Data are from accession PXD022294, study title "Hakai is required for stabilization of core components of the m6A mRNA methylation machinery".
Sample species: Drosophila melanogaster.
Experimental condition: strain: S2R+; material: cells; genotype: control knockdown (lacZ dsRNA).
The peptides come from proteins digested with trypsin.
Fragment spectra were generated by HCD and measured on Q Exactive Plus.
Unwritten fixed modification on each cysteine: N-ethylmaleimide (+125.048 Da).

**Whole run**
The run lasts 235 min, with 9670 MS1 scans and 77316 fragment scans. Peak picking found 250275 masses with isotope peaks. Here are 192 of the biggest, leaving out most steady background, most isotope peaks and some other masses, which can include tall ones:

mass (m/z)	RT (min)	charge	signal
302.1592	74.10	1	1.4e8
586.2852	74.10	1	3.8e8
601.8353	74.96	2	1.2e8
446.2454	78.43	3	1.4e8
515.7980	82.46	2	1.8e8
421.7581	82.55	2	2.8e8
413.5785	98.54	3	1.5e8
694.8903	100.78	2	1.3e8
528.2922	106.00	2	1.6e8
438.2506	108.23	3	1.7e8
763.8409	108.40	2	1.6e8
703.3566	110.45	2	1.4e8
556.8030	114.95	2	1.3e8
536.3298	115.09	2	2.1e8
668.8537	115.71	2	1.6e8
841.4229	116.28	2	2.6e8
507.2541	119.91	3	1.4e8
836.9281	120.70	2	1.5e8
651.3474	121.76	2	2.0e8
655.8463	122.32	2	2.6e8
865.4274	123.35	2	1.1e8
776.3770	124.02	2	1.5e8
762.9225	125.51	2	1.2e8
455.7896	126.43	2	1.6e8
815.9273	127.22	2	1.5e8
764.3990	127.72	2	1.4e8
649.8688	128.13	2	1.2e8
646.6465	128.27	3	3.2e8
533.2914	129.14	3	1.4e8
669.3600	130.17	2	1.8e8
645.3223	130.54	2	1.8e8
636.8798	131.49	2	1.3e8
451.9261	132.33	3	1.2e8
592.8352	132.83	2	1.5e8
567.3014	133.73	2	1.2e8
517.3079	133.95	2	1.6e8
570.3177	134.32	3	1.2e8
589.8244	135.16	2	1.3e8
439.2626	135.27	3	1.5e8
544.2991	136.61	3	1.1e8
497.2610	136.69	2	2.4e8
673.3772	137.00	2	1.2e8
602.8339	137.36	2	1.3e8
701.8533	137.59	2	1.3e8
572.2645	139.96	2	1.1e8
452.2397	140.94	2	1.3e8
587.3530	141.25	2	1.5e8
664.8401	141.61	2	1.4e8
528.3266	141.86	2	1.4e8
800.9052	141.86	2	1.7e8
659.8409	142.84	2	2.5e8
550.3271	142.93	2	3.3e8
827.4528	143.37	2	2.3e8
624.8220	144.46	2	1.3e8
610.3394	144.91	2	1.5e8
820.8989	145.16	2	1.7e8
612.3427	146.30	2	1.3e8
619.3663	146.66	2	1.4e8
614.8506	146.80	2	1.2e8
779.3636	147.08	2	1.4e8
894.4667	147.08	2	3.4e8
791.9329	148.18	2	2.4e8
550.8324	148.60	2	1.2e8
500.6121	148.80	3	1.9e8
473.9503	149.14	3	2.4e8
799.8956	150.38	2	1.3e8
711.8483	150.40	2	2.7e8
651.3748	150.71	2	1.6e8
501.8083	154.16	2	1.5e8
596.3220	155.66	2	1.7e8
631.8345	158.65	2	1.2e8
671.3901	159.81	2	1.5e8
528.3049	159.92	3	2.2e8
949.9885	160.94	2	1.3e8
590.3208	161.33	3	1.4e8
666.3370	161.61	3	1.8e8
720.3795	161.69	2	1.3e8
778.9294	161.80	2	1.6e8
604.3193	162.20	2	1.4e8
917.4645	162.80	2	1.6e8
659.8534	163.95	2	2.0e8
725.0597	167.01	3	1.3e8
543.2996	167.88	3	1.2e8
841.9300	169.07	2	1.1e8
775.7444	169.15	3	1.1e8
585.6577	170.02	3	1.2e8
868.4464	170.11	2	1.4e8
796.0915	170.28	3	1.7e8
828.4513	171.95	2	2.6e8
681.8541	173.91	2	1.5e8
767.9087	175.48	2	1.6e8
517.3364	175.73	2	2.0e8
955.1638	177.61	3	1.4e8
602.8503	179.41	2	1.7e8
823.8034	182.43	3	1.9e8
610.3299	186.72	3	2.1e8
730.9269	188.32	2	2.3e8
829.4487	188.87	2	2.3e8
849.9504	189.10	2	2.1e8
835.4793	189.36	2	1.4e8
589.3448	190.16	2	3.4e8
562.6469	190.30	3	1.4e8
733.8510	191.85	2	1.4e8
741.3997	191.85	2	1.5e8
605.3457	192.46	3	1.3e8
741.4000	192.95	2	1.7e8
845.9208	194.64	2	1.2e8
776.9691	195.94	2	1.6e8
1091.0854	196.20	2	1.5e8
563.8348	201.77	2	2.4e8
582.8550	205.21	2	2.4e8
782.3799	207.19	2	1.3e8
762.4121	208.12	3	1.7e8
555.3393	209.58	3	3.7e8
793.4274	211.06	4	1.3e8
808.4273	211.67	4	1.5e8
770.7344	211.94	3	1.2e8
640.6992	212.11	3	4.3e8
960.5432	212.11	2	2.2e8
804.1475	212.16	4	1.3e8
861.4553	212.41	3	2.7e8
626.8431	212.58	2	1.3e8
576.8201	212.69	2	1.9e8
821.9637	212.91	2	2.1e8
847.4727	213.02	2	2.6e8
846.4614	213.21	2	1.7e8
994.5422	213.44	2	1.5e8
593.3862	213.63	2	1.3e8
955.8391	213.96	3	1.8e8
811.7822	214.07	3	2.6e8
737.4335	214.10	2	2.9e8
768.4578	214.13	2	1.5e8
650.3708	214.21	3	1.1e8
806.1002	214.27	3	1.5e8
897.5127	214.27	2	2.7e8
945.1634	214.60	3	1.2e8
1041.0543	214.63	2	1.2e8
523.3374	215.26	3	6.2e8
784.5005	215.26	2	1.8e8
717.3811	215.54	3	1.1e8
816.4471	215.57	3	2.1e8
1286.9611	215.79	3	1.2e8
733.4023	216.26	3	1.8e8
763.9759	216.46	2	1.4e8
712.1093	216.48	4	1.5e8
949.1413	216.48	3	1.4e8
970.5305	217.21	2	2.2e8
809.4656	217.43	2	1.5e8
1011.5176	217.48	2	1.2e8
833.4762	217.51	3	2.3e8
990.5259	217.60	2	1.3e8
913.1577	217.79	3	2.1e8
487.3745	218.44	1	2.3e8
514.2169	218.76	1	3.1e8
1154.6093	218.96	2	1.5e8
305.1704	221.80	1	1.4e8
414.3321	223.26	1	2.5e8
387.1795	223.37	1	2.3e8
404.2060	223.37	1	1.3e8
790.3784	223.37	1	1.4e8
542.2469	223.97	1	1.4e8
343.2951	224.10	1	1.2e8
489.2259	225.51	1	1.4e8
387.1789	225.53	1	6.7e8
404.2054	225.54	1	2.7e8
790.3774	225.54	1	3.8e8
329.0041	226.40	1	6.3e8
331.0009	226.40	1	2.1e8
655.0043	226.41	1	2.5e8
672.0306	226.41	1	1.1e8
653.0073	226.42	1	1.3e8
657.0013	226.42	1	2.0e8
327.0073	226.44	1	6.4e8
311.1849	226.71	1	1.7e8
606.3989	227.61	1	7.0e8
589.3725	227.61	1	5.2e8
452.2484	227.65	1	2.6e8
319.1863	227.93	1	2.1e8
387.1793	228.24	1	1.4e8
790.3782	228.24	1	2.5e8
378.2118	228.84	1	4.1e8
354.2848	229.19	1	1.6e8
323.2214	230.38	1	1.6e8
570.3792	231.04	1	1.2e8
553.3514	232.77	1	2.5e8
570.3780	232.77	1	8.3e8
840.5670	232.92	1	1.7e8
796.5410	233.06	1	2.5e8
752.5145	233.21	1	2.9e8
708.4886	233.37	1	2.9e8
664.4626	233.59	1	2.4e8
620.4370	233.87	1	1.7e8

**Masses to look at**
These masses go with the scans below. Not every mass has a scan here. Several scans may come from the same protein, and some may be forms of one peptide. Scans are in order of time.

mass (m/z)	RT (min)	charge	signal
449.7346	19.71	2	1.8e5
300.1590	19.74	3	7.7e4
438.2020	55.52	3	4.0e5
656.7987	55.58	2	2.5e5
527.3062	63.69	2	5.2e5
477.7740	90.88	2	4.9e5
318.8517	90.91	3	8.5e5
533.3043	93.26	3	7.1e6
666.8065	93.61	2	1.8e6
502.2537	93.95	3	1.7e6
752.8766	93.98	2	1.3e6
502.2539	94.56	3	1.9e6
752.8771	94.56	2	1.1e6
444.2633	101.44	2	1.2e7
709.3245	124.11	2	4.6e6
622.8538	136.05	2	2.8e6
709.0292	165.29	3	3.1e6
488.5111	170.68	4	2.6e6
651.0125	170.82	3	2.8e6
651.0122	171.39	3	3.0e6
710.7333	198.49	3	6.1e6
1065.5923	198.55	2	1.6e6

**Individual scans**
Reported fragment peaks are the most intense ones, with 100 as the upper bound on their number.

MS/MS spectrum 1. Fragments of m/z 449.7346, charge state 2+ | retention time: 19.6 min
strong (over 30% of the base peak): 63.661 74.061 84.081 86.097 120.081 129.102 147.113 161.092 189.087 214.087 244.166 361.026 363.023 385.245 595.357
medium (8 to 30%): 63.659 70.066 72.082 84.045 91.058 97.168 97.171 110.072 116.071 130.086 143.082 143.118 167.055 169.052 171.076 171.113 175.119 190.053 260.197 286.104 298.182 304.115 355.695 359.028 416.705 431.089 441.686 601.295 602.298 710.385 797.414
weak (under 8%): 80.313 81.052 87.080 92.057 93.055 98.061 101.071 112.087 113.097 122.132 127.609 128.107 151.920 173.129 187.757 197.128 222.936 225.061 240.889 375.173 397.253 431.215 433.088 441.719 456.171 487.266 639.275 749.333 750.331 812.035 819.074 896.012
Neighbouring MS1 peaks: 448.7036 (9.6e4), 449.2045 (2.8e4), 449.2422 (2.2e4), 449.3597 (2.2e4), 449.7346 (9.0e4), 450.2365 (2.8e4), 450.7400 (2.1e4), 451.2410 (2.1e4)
Best candidate: TSDPTHIK, 0.99
Peaks accounted for:
70.066  P immonium
74.061  a1
84.081  K-NH3 immonium
86.097  L/I immonium
110.072  H immonium
129.102  y1-H2O
130.086  y1-NH3
147.113  y1
161.092  a2
171.076  b2-H2O
189.087  b2
260.197  y2
286.104  b3-H2O
298.182  y5(2+)
304.115  b3
355.695  y6(2+)
397.253  y3
595.357  y5
639.275  b6
710.385  y6
797.414  y7

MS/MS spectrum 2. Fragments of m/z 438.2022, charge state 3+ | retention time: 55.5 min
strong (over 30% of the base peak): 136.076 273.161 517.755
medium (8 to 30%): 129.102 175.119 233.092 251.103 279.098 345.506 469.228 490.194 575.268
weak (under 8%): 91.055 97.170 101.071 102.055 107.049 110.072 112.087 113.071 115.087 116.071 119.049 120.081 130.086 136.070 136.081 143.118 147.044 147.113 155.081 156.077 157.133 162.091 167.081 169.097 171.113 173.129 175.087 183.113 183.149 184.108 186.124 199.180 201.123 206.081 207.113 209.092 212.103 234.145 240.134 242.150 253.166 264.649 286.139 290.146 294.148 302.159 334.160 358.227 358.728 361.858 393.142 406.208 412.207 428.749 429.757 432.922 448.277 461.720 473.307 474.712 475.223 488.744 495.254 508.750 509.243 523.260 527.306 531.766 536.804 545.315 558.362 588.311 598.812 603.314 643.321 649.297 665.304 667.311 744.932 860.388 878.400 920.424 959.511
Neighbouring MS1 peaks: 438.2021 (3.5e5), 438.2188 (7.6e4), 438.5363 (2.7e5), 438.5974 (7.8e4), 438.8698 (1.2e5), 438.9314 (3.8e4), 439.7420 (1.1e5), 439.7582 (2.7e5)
Best candidate: YDPNYDVRDR, 0.99
Peaks accounted for:
112.087  R-NH3 immonium
136.076  Y immonium
175.119  y1
184.108  internal PN-CO
212.103  internal PN
251.103  a2
264.649  y4-NH3(2+)
273.161  y4(2+)
279.098  b2
290.146  y2
345.506  y8(3+)
393.142  internal NYD
412.207  y6(2+)
469.228  y7(2+)
490.194  b4
508.750  y8-H2O(2+)
509.243  y8-NH3(2+)
517.755  y8(2+)
527.306  y4-H2O
545.315  y4
575.268  y9(2+)
643.321  y5-NH3
920.424  y7-NH3

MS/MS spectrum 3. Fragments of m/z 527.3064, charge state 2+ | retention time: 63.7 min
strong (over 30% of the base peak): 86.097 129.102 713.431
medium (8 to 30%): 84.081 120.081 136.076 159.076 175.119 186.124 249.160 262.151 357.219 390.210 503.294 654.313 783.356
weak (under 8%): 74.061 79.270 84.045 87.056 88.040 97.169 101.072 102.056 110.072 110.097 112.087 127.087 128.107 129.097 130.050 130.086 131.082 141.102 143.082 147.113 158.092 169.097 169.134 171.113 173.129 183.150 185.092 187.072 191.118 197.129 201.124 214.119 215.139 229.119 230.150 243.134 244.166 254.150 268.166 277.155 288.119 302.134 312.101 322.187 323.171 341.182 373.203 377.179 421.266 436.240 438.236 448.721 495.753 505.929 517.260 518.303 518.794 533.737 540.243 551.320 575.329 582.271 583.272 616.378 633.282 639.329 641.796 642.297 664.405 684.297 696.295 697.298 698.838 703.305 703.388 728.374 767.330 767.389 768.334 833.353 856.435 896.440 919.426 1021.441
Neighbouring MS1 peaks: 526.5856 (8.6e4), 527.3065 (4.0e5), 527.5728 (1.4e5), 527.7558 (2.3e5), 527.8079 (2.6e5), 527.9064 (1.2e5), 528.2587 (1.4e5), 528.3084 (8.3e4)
Best candidate: (pyro)-QTKPLLQSR, 0.99
Peaks accounted for:
74.061  T immonium
84.045  a1
84.081  K-NH3 immonium
86.097  L/I immonium
101.072  Q immonium
112.087  R-NH3 immonium
158.092  y1-NH3
175.119  y1
185.092  a2
262.151  y2
323.171  b3-H2O
341.182  b3
357.219  y6(2+)
390.210  y3
421.266  y7(2+)
438.236  b4
503.294  y4
518.303  precursor-H2O(2+)
518.794  precursor-NH3(2+)
551.320  b5
616.378  y5
664.405  b6
713.431  y6

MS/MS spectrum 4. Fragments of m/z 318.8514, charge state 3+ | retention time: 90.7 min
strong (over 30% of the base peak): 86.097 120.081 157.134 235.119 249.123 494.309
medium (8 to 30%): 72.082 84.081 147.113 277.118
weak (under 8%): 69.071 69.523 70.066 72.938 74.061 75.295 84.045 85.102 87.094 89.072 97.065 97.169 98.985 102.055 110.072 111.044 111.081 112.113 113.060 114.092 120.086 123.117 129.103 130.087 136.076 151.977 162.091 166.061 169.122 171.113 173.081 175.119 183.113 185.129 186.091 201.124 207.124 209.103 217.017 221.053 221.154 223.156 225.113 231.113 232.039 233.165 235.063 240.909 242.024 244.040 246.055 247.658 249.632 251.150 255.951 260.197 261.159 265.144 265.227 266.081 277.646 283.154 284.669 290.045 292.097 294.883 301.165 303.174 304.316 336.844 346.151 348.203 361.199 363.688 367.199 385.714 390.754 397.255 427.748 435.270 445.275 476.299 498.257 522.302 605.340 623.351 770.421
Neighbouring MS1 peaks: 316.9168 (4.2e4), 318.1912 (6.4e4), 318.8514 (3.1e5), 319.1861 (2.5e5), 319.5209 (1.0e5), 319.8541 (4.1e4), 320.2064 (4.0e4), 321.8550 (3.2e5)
Best candidate: AIFEPHLK, 0.99
Peaks accounted for:
70.066  P immonium
74.061  y1(2+)
84.045  E-H2O immonium
84.081  K-NH3 immonium
86.097  L/I immonium
102.055  E immonium
110.072  H immonium
120.081  F immonium
129.103  y1-H2O
130.087  y1-NH3
147.113  y1
157.134  a2
185.129  b2
207.124  internal PH-CO
223.156  internal HL-CO
233.165  internal IF-CO
235.119  internal PH
247.658  y4(2+)
249.123  internal FE-CO
251.150  internal HL
260.197  y2
261.159  internal IF
277.118  internal FE
303.174  y5-H2O(2+)
348.203  internal PHL
385.714  y6(2+)
397.255  y3
476.299  y4-H2O
494.309  y4
605.340  y5-H2O
623.351  y5
770.421  y6

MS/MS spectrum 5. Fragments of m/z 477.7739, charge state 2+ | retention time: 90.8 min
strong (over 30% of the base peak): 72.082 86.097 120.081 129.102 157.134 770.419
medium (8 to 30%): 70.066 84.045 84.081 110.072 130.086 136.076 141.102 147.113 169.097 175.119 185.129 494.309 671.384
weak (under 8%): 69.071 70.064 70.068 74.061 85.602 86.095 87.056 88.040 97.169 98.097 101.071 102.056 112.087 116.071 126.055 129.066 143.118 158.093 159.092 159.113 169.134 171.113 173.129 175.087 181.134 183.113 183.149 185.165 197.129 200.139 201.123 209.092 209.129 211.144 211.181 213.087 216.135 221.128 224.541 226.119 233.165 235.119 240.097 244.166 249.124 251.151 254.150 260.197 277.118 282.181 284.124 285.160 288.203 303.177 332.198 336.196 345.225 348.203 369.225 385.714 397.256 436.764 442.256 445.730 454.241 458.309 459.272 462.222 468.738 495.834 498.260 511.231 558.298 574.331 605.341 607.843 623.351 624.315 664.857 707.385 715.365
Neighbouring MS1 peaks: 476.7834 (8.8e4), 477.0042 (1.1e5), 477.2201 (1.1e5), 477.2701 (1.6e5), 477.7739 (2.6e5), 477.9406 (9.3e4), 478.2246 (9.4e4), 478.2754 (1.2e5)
The same neutral mass as scan 4, in a different charge state and at about the same time. Recurring here: scan 4's b2, y1, y2, y3, y4, y5, y6 and y6(2+).
Best candidate: AIFEPHLK, 0.99
Peaks accounted for:
70.066  P immonium
84.045  E-H2O immonium
84.081  K-NH3 immonium
86.097  L/I immonium
102.056  E immonium
110.072  H immonium
120.081  F immonium
129.102  y1-H2O
130.086  y1-NH3
147.113  y1
157.134  a2
185.129  b2
235.119  internal PH
249.124  internal FE-CO
251.151  internal HL
260.197  y2
277.118  internal FE
303.177  y5-H2O(2+)
332.198  b3
348.203  internal PHL
385.714  y6(2+)
397.256  y3
442.256  y7(2+)
494.309  y4
511.231  internal FEPH
558.298  b5
605.341  y5-H2O
623.351  y5
770.419  y6

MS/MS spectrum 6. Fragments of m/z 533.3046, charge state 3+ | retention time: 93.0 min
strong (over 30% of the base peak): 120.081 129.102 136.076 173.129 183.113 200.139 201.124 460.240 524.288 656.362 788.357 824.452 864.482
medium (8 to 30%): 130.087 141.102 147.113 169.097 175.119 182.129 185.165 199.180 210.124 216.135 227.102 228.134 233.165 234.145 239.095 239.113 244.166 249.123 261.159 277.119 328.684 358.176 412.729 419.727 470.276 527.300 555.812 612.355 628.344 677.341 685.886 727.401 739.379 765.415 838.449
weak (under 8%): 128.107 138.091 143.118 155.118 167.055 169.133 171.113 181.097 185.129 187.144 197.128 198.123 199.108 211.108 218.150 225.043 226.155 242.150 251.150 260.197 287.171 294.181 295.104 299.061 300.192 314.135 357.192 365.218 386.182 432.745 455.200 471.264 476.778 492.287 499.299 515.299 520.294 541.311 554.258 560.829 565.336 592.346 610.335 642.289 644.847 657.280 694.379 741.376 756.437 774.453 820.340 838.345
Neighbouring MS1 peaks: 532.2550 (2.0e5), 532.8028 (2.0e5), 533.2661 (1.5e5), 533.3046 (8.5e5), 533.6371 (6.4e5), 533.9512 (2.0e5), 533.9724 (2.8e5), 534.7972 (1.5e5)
Best candidate: QVFLASKPAPVPESK, 0.99
Peaks accounted for:
120.081  F immonium
129.102  y1-H2O
130.087  y1-NH3
147.113  y1
200.139  a2
210.124  b2-H2O
211.108  b2-NH3
216.135  y2-H2O
228.134  b2
234.145  y2
287.171  internal ASK
294.181  internal PVP
314.135  internal PES
328.684  y6(2+)
357.192  b3-H2O
358.176  b3-NH3
365.218  internal PAPV
412.729  y8(2+)
460.240  y4
470.276  b4-H2O
471.264  b4-NH3
476.778  y9(2+)
527.300  precursor-H2O(3+)
541.311  b5-H2O
555.812  y11(2+)
560.829  b11-H2O(2+)
612.355  y12(2+)
628.344  b6-H2O
656.362  y6
685.886  y13(2+)
727.401  y7
756.437  b7-H2O
774.453  b7
824.452  y8
Further peaks fit a co-eluting peptide: TVVAEYAIAK [z=2] - b2 201.124, y2 218.150, b3 300.192, y5 565.336, y6 694.379, y7 765.415, y8 864.482

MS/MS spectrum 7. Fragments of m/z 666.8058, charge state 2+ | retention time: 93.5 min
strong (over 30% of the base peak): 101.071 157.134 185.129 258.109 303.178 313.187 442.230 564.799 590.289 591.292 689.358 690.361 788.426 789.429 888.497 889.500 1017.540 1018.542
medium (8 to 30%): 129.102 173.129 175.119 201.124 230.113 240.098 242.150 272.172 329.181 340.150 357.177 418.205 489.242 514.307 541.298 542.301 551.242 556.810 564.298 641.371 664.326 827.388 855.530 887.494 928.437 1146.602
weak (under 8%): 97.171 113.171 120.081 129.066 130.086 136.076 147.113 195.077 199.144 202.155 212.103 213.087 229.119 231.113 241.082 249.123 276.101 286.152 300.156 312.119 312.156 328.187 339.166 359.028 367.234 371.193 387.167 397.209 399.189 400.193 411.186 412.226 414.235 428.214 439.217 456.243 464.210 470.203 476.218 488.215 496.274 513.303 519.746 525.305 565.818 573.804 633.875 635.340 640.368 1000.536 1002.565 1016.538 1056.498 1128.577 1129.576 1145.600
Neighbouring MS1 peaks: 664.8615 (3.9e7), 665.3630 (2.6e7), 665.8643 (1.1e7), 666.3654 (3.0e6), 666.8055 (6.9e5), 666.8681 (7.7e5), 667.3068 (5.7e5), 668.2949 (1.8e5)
Best candidate: EFQTYISSSDR, 0.90
Peaks accounted for:
101.071  Q immonium
120.081  F immonium
136.076  Y immonium
175.119  y1
249.123  a2
387.167  b3-H2O
464.210  y4
488.215  b4-H2O
519.746  y9-H2O(2+)
551.242  y5
664.326  y6
827.388  y7
928.437  y8
1056.498  y9
Further peaks fit a co-eluting peptide: SIQM(ox)PIADALKK [z=2] - y1 147.113, b2 201.124, b3 329.181, b4 476.218, y8 855.530, y9 1002.565

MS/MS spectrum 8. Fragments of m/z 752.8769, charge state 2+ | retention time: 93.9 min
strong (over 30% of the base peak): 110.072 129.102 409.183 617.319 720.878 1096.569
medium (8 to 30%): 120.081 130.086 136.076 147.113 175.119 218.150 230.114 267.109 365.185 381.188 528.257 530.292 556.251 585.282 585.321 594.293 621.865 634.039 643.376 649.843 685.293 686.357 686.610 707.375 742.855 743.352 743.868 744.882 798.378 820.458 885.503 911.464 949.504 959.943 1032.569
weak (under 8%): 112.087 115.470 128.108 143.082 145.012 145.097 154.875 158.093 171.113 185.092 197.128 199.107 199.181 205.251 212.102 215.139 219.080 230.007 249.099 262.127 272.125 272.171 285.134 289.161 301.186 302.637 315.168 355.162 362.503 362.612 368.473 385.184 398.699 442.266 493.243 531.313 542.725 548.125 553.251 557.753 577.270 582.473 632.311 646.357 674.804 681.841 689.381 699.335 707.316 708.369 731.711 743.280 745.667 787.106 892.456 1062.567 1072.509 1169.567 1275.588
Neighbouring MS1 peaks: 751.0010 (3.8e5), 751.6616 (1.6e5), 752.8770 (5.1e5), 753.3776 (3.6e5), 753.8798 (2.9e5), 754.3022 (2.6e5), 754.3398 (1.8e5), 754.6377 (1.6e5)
Best candidate: AAEHFEIITQM(ox)AK, 0.99
Peaks accounted for:
110.072  H immonium
120.081  F immonium
129.102  y1-H2O
130.086  y1-NH3
143.082  b2
147.113  y1
218.150  y2
272.125  b3
301.186  y3-CH4SO
365.185  y3
381.188  a4
409.183  b4
493.243  y4
528.257  a5
530.292  y5-CH4SO
556.251  b5
577.270  y5-NH3
585.321  y10-CH4SO(2+)
594.293  y5
617.319  y10(2+)
643.376  y6-CH4SO
649.843  y11-CH4SO(2+)
681.841  y11(2+)
685.293  b6
707.375  y6
720.878  precursor-CH4SO(2+)
743.868  precursor-H2O(2+)
798.378  b7
820.458  y7
885.503  y8-CH4SO
911.464  b8
949.504  y8
1032.569  y9-CH4SO
1096.569  y9

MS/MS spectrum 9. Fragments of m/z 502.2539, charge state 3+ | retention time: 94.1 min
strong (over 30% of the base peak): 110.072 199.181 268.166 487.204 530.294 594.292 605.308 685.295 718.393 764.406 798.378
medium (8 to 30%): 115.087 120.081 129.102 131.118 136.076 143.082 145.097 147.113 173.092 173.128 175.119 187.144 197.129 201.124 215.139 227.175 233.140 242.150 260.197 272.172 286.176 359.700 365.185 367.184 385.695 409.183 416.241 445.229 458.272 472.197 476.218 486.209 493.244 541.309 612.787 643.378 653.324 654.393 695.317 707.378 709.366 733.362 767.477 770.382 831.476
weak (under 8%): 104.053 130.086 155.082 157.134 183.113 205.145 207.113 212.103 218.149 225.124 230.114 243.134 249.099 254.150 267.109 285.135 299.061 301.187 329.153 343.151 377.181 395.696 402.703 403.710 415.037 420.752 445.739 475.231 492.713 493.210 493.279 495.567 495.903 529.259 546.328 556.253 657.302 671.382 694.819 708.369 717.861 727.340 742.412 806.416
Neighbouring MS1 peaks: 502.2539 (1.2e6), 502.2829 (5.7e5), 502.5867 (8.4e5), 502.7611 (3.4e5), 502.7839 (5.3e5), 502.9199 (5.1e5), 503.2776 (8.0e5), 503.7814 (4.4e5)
Same neutral mass as scan 8, at another charge and at about the same time. Recurring here: scan 8's b6, b7, y1, y2, y3, y4, y5 and y6.
Best candidate: AAEHFEIITQM(ox)AK, 0.99
Peaks accounted for:
104.053  M immonium
110.072  H immonium
115.087  a2
120.081  F immonium
129.102  y1-H2O
130.086  y1-NH3
143.082  b2
147.113  y1
201.124  y2-NH3
218.149  y2
301.187  y3-CH4SO
343.151  b6(2+)
365.185  y3
409.183  b4
475.231  y4-H2O
476.218  y4-NH3
493.244  y4
530.294  y5-CH4SO
556.253  b5
594.292  y5
643.378  y6-CH4SO
657.302  a6
685.295  b6
707.378  y6
770.382  a7
798.378  b7

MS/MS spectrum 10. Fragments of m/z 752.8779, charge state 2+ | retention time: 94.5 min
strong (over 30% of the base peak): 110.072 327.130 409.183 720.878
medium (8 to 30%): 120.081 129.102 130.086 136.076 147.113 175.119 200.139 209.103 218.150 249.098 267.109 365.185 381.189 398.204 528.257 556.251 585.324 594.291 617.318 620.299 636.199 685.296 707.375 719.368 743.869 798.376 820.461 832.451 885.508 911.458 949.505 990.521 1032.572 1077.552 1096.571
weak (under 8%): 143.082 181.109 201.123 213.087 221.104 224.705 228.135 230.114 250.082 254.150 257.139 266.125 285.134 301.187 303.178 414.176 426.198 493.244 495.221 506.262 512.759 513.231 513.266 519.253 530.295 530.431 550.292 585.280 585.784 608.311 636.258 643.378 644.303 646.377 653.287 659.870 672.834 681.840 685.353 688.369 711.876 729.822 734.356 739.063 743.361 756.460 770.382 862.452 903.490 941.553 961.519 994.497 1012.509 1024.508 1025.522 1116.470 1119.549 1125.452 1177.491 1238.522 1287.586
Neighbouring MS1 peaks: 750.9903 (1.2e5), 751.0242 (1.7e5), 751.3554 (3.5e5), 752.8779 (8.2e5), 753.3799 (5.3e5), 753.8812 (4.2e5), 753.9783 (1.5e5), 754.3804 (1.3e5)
Same neutral mass as scan 9, at another charge and at about the same time. Recurring here: scan 9's b6, b7, y1, y2, y3, y4, y5 and y6.
Best candidate: AAEHFEIITQM(ox)AK, 0.99
Peaks accounted for:
110.072  H immonium
120.081  F immonium
129.102  y1-H2O
130.086  y1-NH3
143.082  b2
147.113  y1
200.139  y2-H2O
201.123  y2-NH3
218.150  y2
301.187  y3-CH4SO
365.185  y3
381.189  a4
409.183  b4
414.176  internal EHF
493.244  y4
528.257  a5
530.295  y5-CH4SO
556.251  b5
594.291  y5
608.311  y10-H2O(2+)
617.318  y10(2+)
643.378  y6-CH4SO
644.303  b11(2+)
672.834  y11-H2O(2+)
681.840  y11(2+)
685.296  b6
707.375  y6
720.878  precursor-CH4SO(2+)
743.869  precursor-H2O(2+)
756.460  y7-CH4SO
770.382  a7
798.376  b7
820.461  y7
885.508  y8-CH4SO
911.458  b8
949.505  y8
994.497  b9-H2O
1012.509  b9
1032.572  y9-CH4SO
1096.571  y9

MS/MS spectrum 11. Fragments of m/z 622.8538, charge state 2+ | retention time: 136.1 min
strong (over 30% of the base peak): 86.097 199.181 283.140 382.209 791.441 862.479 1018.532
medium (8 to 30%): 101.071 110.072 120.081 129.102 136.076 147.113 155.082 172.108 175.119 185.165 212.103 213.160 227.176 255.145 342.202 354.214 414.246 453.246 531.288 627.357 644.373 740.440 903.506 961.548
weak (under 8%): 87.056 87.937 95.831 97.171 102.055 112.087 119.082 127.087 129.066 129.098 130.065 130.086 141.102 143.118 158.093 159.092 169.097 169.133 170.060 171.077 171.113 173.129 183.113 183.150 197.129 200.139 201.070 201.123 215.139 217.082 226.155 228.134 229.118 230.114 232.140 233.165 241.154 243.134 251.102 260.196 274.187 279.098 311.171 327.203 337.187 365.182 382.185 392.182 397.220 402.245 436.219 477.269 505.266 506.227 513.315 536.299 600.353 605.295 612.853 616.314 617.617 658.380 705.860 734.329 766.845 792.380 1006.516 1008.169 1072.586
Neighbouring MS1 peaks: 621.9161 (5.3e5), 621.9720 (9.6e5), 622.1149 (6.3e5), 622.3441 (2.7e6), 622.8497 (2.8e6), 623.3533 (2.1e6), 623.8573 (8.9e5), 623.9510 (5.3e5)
Best candidate: LIDYINVPAAR, 0.99
Peaks accounted for:
86.097  L/I immonium
87.056  N immonium
112.087  R-NH3 immonium
136.076  Y immonium
158.093  y1-NH3
175.119  y1
199.181  a2
227.176  b2
311.171  internal NVP
327.203  internal INV
342.202  b3
382.209  internal NVPA
392.182  internal IDY
397.220  y4-NH3
414.246  y4
477.269  a4
505.266  b4
506.227  internal DYIN
513.315  y5
627.357  y6
740.440  y7
903.506  y8
1018.532  y9

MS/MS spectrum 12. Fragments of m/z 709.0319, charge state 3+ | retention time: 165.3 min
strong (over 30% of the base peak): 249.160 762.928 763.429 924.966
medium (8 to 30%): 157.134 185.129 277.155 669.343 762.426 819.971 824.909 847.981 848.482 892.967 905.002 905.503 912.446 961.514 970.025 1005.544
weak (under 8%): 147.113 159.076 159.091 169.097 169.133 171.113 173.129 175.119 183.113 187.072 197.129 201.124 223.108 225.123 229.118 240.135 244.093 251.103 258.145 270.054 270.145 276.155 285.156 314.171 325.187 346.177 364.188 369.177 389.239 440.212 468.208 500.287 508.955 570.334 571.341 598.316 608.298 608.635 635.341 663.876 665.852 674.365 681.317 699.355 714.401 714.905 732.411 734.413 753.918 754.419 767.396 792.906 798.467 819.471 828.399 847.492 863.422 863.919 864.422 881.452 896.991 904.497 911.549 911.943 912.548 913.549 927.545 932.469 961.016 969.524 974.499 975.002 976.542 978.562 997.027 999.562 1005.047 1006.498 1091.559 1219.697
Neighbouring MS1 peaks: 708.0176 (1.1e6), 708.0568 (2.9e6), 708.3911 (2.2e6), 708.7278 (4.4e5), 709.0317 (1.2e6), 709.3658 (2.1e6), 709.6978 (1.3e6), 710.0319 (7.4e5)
Best candidate: LYSLDADQKDELVM(ox)VIEK, 0.99
Peaks accounted for:
147.113  y1
249.160  a2
258.145  y2-H2O
276.155  y2
277.155  b2
346.177  b3-H2O
364.188  b3
389.239  y3
635.341  y5
665.852  y11-NH3(2+)
674.365  y11(2+)
734.413  y6
767.396  y13(2+)
792.906  y14-CH4SO(2+)
824.909  y14(2+)
847.492  y7
881.452  y15(2+)
892.967  y16-CH4SO(2+)
924.966  y16(2+)
974.499  y17-CH4SO(2+)
975.002  y17-CH4SO(2+) M+1
976.542  y8
1006.498  y17(2+)
1091.559  y9

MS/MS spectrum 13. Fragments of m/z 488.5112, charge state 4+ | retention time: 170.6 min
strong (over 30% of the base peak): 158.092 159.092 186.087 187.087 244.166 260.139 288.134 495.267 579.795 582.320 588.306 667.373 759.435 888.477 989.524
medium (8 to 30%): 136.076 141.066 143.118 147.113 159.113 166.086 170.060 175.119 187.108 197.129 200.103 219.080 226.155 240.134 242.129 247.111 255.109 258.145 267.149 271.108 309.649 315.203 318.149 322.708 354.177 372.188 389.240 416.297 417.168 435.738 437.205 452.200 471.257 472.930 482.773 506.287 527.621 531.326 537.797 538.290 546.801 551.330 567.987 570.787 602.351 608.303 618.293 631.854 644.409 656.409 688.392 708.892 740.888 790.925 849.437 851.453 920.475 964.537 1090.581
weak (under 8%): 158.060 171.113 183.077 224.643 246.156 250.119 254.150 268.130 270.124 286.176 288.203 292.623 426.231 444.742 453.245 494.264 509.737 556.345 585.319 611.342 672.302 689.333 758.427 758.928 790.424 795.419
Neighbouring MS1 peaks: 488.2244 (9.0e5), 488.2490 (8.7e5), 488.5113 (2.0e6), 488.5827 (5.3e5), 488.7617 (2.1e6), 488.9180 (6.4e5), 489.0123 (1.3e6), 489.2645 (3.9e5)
Best candidate: NASVVM(ox)AVAQLYHHVAPK, 0.99
Peaks accounted for:
136.076  Y immonium
147.113  y1
158.092  a2
186.087  b2
226.155  y2-H2O
240.134  internal ASV-H2O
244.166  y2
255.109  b3-H2O
258.145  internal ASV
286.176  internal SVV
315.203  y3
318.149  internal VM(ox)A
354.177  b4-H2O
372.188  b4
426.231  y7(2+)
453.245  b5-H2O
471.257  b5
482.773  y8(2+)
494.264  y13(3+)
538.290  y9-NH3(2+)
546.801  y9(2+)
551.330  y5
582.320  y10(2+)
618.293  b6
631.854  y11(2+)
667.373  y12(2+)
672.302  b7-NH3
688.392  y6
689.333  b7
708.892  y13-CH4SO(2+)
740.888  y13(2+)
758.427  y14-CH4SO(2+)
758.928  y14-CH4SO(2+) M+1
790.424  y14(2+)
851.453  y7
964.537  y8

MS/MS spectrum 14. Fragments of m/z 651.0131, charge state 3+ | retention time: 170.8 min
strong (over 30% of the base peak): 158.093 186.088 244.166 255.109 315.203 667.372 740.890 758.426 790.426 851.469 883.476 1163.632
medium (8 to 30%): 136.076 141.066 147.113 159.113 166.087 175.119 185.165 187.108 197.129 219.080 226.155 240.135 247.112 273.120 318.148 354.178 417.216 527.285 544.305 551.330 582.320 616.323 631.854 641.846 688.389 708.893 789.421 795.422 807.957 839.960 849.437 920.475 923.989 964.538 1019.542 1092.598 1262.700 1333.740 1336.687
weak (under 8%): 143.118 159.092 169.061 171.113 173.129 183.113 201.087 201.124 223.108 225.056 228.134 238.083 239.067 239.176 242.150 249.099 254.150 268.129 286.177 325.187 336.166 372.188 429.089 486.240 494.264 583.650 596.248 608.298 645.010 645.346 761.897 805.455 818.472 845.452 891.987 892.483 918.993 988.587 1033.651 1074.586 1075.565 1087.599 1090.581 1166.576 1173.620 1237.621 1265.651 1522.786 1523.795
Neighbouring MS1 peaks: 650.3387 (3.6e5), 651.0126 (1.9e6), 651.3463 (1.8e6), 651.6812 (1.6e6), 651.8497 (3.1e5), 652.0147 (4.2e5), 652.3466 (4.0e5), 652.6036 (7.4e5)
Same neutral mass as scan 13, in a different charge state and at about the same time. The peaks in common include that scan's y5, y6, y8, y10(2+), y11(2+), y12(2+), y13(2+) and y14(2+).
Best candidate: NASVVM(ox)AVAQLYHHVAPK, 0.99
Peaks accounted for:
136.076  Y immonium
143.118  internal AV-CO
147.113  y1
158.093  a2
159.113  internal SV-CO
169.061  b2-NH3
171.113  internal AV
186.088  b2
187.108  internal SV
219.080  internal M(ox)A
226.155  y2-H2O
242.150  internal QL
244.166  y2
247.112  internal VM(ox)
255.109  b3-H2O
273.120  b3
286.177  internal SVV
315.203  y3
318.148  internal VM(ox)A
354.178  b4-H2O
372.188  b4
417.216  internal VVM(ox)A
551.330  y5
582.320  y10(2+)
631.854  y11(2+)
645.010  precursor-H2O(3+)
645.346  precursor-H2O(3+) M+1
667.372  y12(2+)
688.389  y6
708.893  y13-CH4SO(2+)
740.890  y13(2+)
758.426  y14-CH4SO(2+)
790.426  y14(2+)
807.957  y15-CH4SO(2+)
839.960  y15(2+)
883.476  y16(2+)
918.993  y17(2+)
964.538  y8
1075.565  y9-NH3
1092.598  y9
1163.632  y10
1262.700  y11
1333.740  y12

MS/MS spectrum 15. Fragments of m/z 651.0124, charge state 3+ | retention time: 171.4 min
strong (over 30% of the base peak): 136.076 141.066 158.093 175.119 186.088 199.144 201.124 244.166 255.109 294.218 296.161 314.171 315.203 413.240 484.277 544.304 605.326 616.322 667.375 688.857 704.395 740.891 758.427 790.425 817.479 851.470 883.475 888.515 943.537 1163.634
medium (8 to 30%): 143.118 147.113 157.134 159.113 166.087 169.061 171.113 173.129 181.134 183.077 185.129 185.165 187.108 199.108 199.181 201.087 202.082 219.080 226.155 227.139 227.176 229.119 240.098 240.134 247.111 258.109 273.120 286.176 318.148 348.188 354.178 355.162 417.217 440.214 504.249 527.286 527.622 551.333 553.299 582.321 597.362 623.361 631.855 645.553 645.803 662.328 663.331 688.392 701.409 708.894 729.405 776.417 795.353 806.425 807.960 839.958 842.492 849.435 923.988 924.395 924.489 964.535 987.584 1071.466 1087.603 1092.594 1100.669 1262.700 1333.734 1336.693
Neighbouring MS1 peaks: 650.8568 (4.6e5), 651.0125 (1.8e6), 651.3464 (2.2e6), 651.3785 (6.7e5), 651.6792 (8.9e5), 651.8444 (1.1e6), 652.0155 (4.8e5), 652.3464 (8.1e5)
The same neutral mass as scan 13, in a different charge state. Recurring here: scan 13's y5, y6, y8, y10(2+), y11(2+), y12(2+), y13(2+) and y14(2+).
Best candidate: NASVVM(ox)AVAQLYHHVAPK, 0.99
Peaks accounted for:
136.076  Y immonium
147.113  y1
158.093  a2
169.061  b2-NH3
186.088  b2
226.155  y2-H2O
227.139  y2-NH3
244.166  y2
255.109  b3-H2O
273.120  b3
286.176  internal SVV
315.203  y3
318.148  internal VM(ox)A
354.178  b4-H2O
355.162  b4-NH3
417.217  internal VVM(ox)A
551.333  y5
582.321  y10(2+)
631.855  y11(2+)
667.375  y12(2+)
688.392  y6
708.894  y13-CH4SO(2+)
740.891  y13(2+)
758.427  y14-CH4SO(2+)
790.425  y14(2+)
807.960  y15-CH4SO(2+)
839.958  y15(2+)
883.475  y16(2+)
964.535  y8
1092.594  y9
1163.634  y10
1262.700  y11
1333.734  y12

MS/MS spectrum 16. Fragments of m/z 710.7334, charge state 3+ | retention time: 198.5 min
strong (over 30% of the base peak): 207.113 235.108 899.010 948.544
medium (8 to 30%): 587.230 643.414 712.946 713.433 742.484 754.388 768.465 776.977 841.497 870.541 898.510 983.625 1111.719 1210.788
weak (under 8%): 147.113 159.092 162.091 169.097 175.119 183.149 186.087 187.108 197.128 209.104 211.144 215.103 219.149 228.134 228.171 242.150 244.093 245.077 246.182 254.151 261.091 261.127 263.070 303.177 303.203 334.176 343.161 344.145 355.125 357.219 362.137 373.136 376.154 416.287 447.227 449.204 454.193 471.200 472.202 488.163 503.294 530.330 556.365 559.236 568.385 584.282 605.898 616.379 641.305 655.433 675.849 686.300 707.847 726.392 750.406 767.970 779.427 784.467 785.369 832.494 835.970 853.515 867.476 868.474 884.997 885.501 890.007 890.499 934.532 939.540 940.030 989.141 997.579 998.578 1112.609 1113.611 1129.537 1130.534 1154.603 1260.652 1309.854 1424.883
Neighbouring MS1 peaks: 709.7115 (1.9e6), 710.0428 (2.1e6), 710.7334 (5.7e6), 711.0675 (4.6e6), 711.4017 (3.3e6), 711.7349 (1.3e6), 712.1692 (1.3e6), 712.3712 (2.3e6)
Best candidate: SFVDEQDVVKLQVLNLGVK, 0.99
Peaks accounted for:
147.113  y1
187.108  internal VD-CO
207.113  a2
215.103  internal VD
228.134  internal QV
228.171  y2-H2O
235.108  b2
242.150  internal LQ
244.093  internal QD
245.077  internal DE
246.182  y2
303.203  y3
334.176  b3
343.161  internal QDV
344.145  internal VDE
355.125  internal DEQ-H2O
373.136  internal DEQ
416.287  y4
449.204  b4
472.202  internal VDEQ
488.163  internal DEQD
530.330  y5
556.365  y10(2+)
605.898  y11(2+)
643.414  y6
655.433  y12(2+)
712.946  y13(2+)
742.484  y7
767.970  y14-H2O(2+)
768.465  y14-NH3(2+)
776.977  y14(2+)
832.494  y15-H2O(2+)
841.497  y15(2+)
853.515  y8-NH3
870.541  y8
890.007  y16-H2O(2+)
890.499  y16-NH3(2+)
899.010  y16(2+)
939.540  y17-H2O(2+)
940.030  y17-NH3(2+)
948.544  y17(2+)
983.625  y9
1111.719  y10
1130.534  b10-NH3
1210.788  y11
1260.652  b11
1309.854  y12
1424.883  y13

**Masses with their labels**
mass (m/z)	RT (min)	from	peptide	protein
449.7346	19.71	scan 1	TSDPTHIK	rb-RA
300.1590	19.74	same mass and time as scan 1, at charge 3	TSDPTHIK	rb-RA
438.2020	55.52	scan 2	YDPNYDVRDR	rb-RA
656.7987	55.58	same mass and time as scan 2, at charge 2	YDPNYDVRDR	rb-RA
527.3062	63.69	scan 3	(pyro)-QTKPLLQSR	rb-RA
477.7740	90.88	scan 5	AIFEPHLK	rb-RA
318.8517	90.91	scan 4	AIFEPHLK	rb-RA
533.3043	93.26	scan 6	QVFLASKPAPVPESK	rb-RA
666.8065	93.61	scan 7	EFQTYISSSDR	rb-RA
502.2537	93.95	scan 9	AAEHFEIITQM(ox)AK	rb-RA
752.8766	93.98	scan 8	AAEHFEIITQM(ox)AK	rb-RA
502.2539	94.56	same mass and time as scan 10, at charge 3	AAEHFEIITQM(ox)AK	rb-RA
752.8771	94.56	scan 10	AAEHFEIITQM(ox)AK	rb-RA
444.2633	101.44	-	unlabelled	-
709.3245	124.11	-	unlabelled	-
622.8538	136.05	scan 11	LIDYINVPAAR	rb-RA
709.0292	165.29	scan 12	LYSLDADQKDELVM(ox)VIEK	rb-RA
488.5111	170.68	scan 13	NASVVM(ox)AVAQLYHHVAPK	rb-RA
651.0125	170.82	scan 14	NASVVM(ox)AVAQLYHHVAPK	rb-RA
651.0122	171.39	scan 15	NASVVM(ox)AVAQLYHHVAPK	rb-RA
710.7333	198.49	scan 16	SFVDEQDVVKLQVLNLGVK	rb-RA
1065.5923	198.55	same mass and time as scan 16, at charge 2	SFVDEQDVVKLQVLNLGVK	rb-RA

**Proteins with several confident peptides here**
- Scans 1, 2, 3, 4, 5, 6, 7, 8, 9, 10, 11, 12, 13, 14, 15 and 16: 11 peptides of AP-3 complex subunit beta (rb-RA, A0A0C5K8A6). These scans cover residues 178-195, 339-365, 402-409, 415-422, 444-454, 509-532, 560-578, 600-609 and 633-647 of its 1178 residues.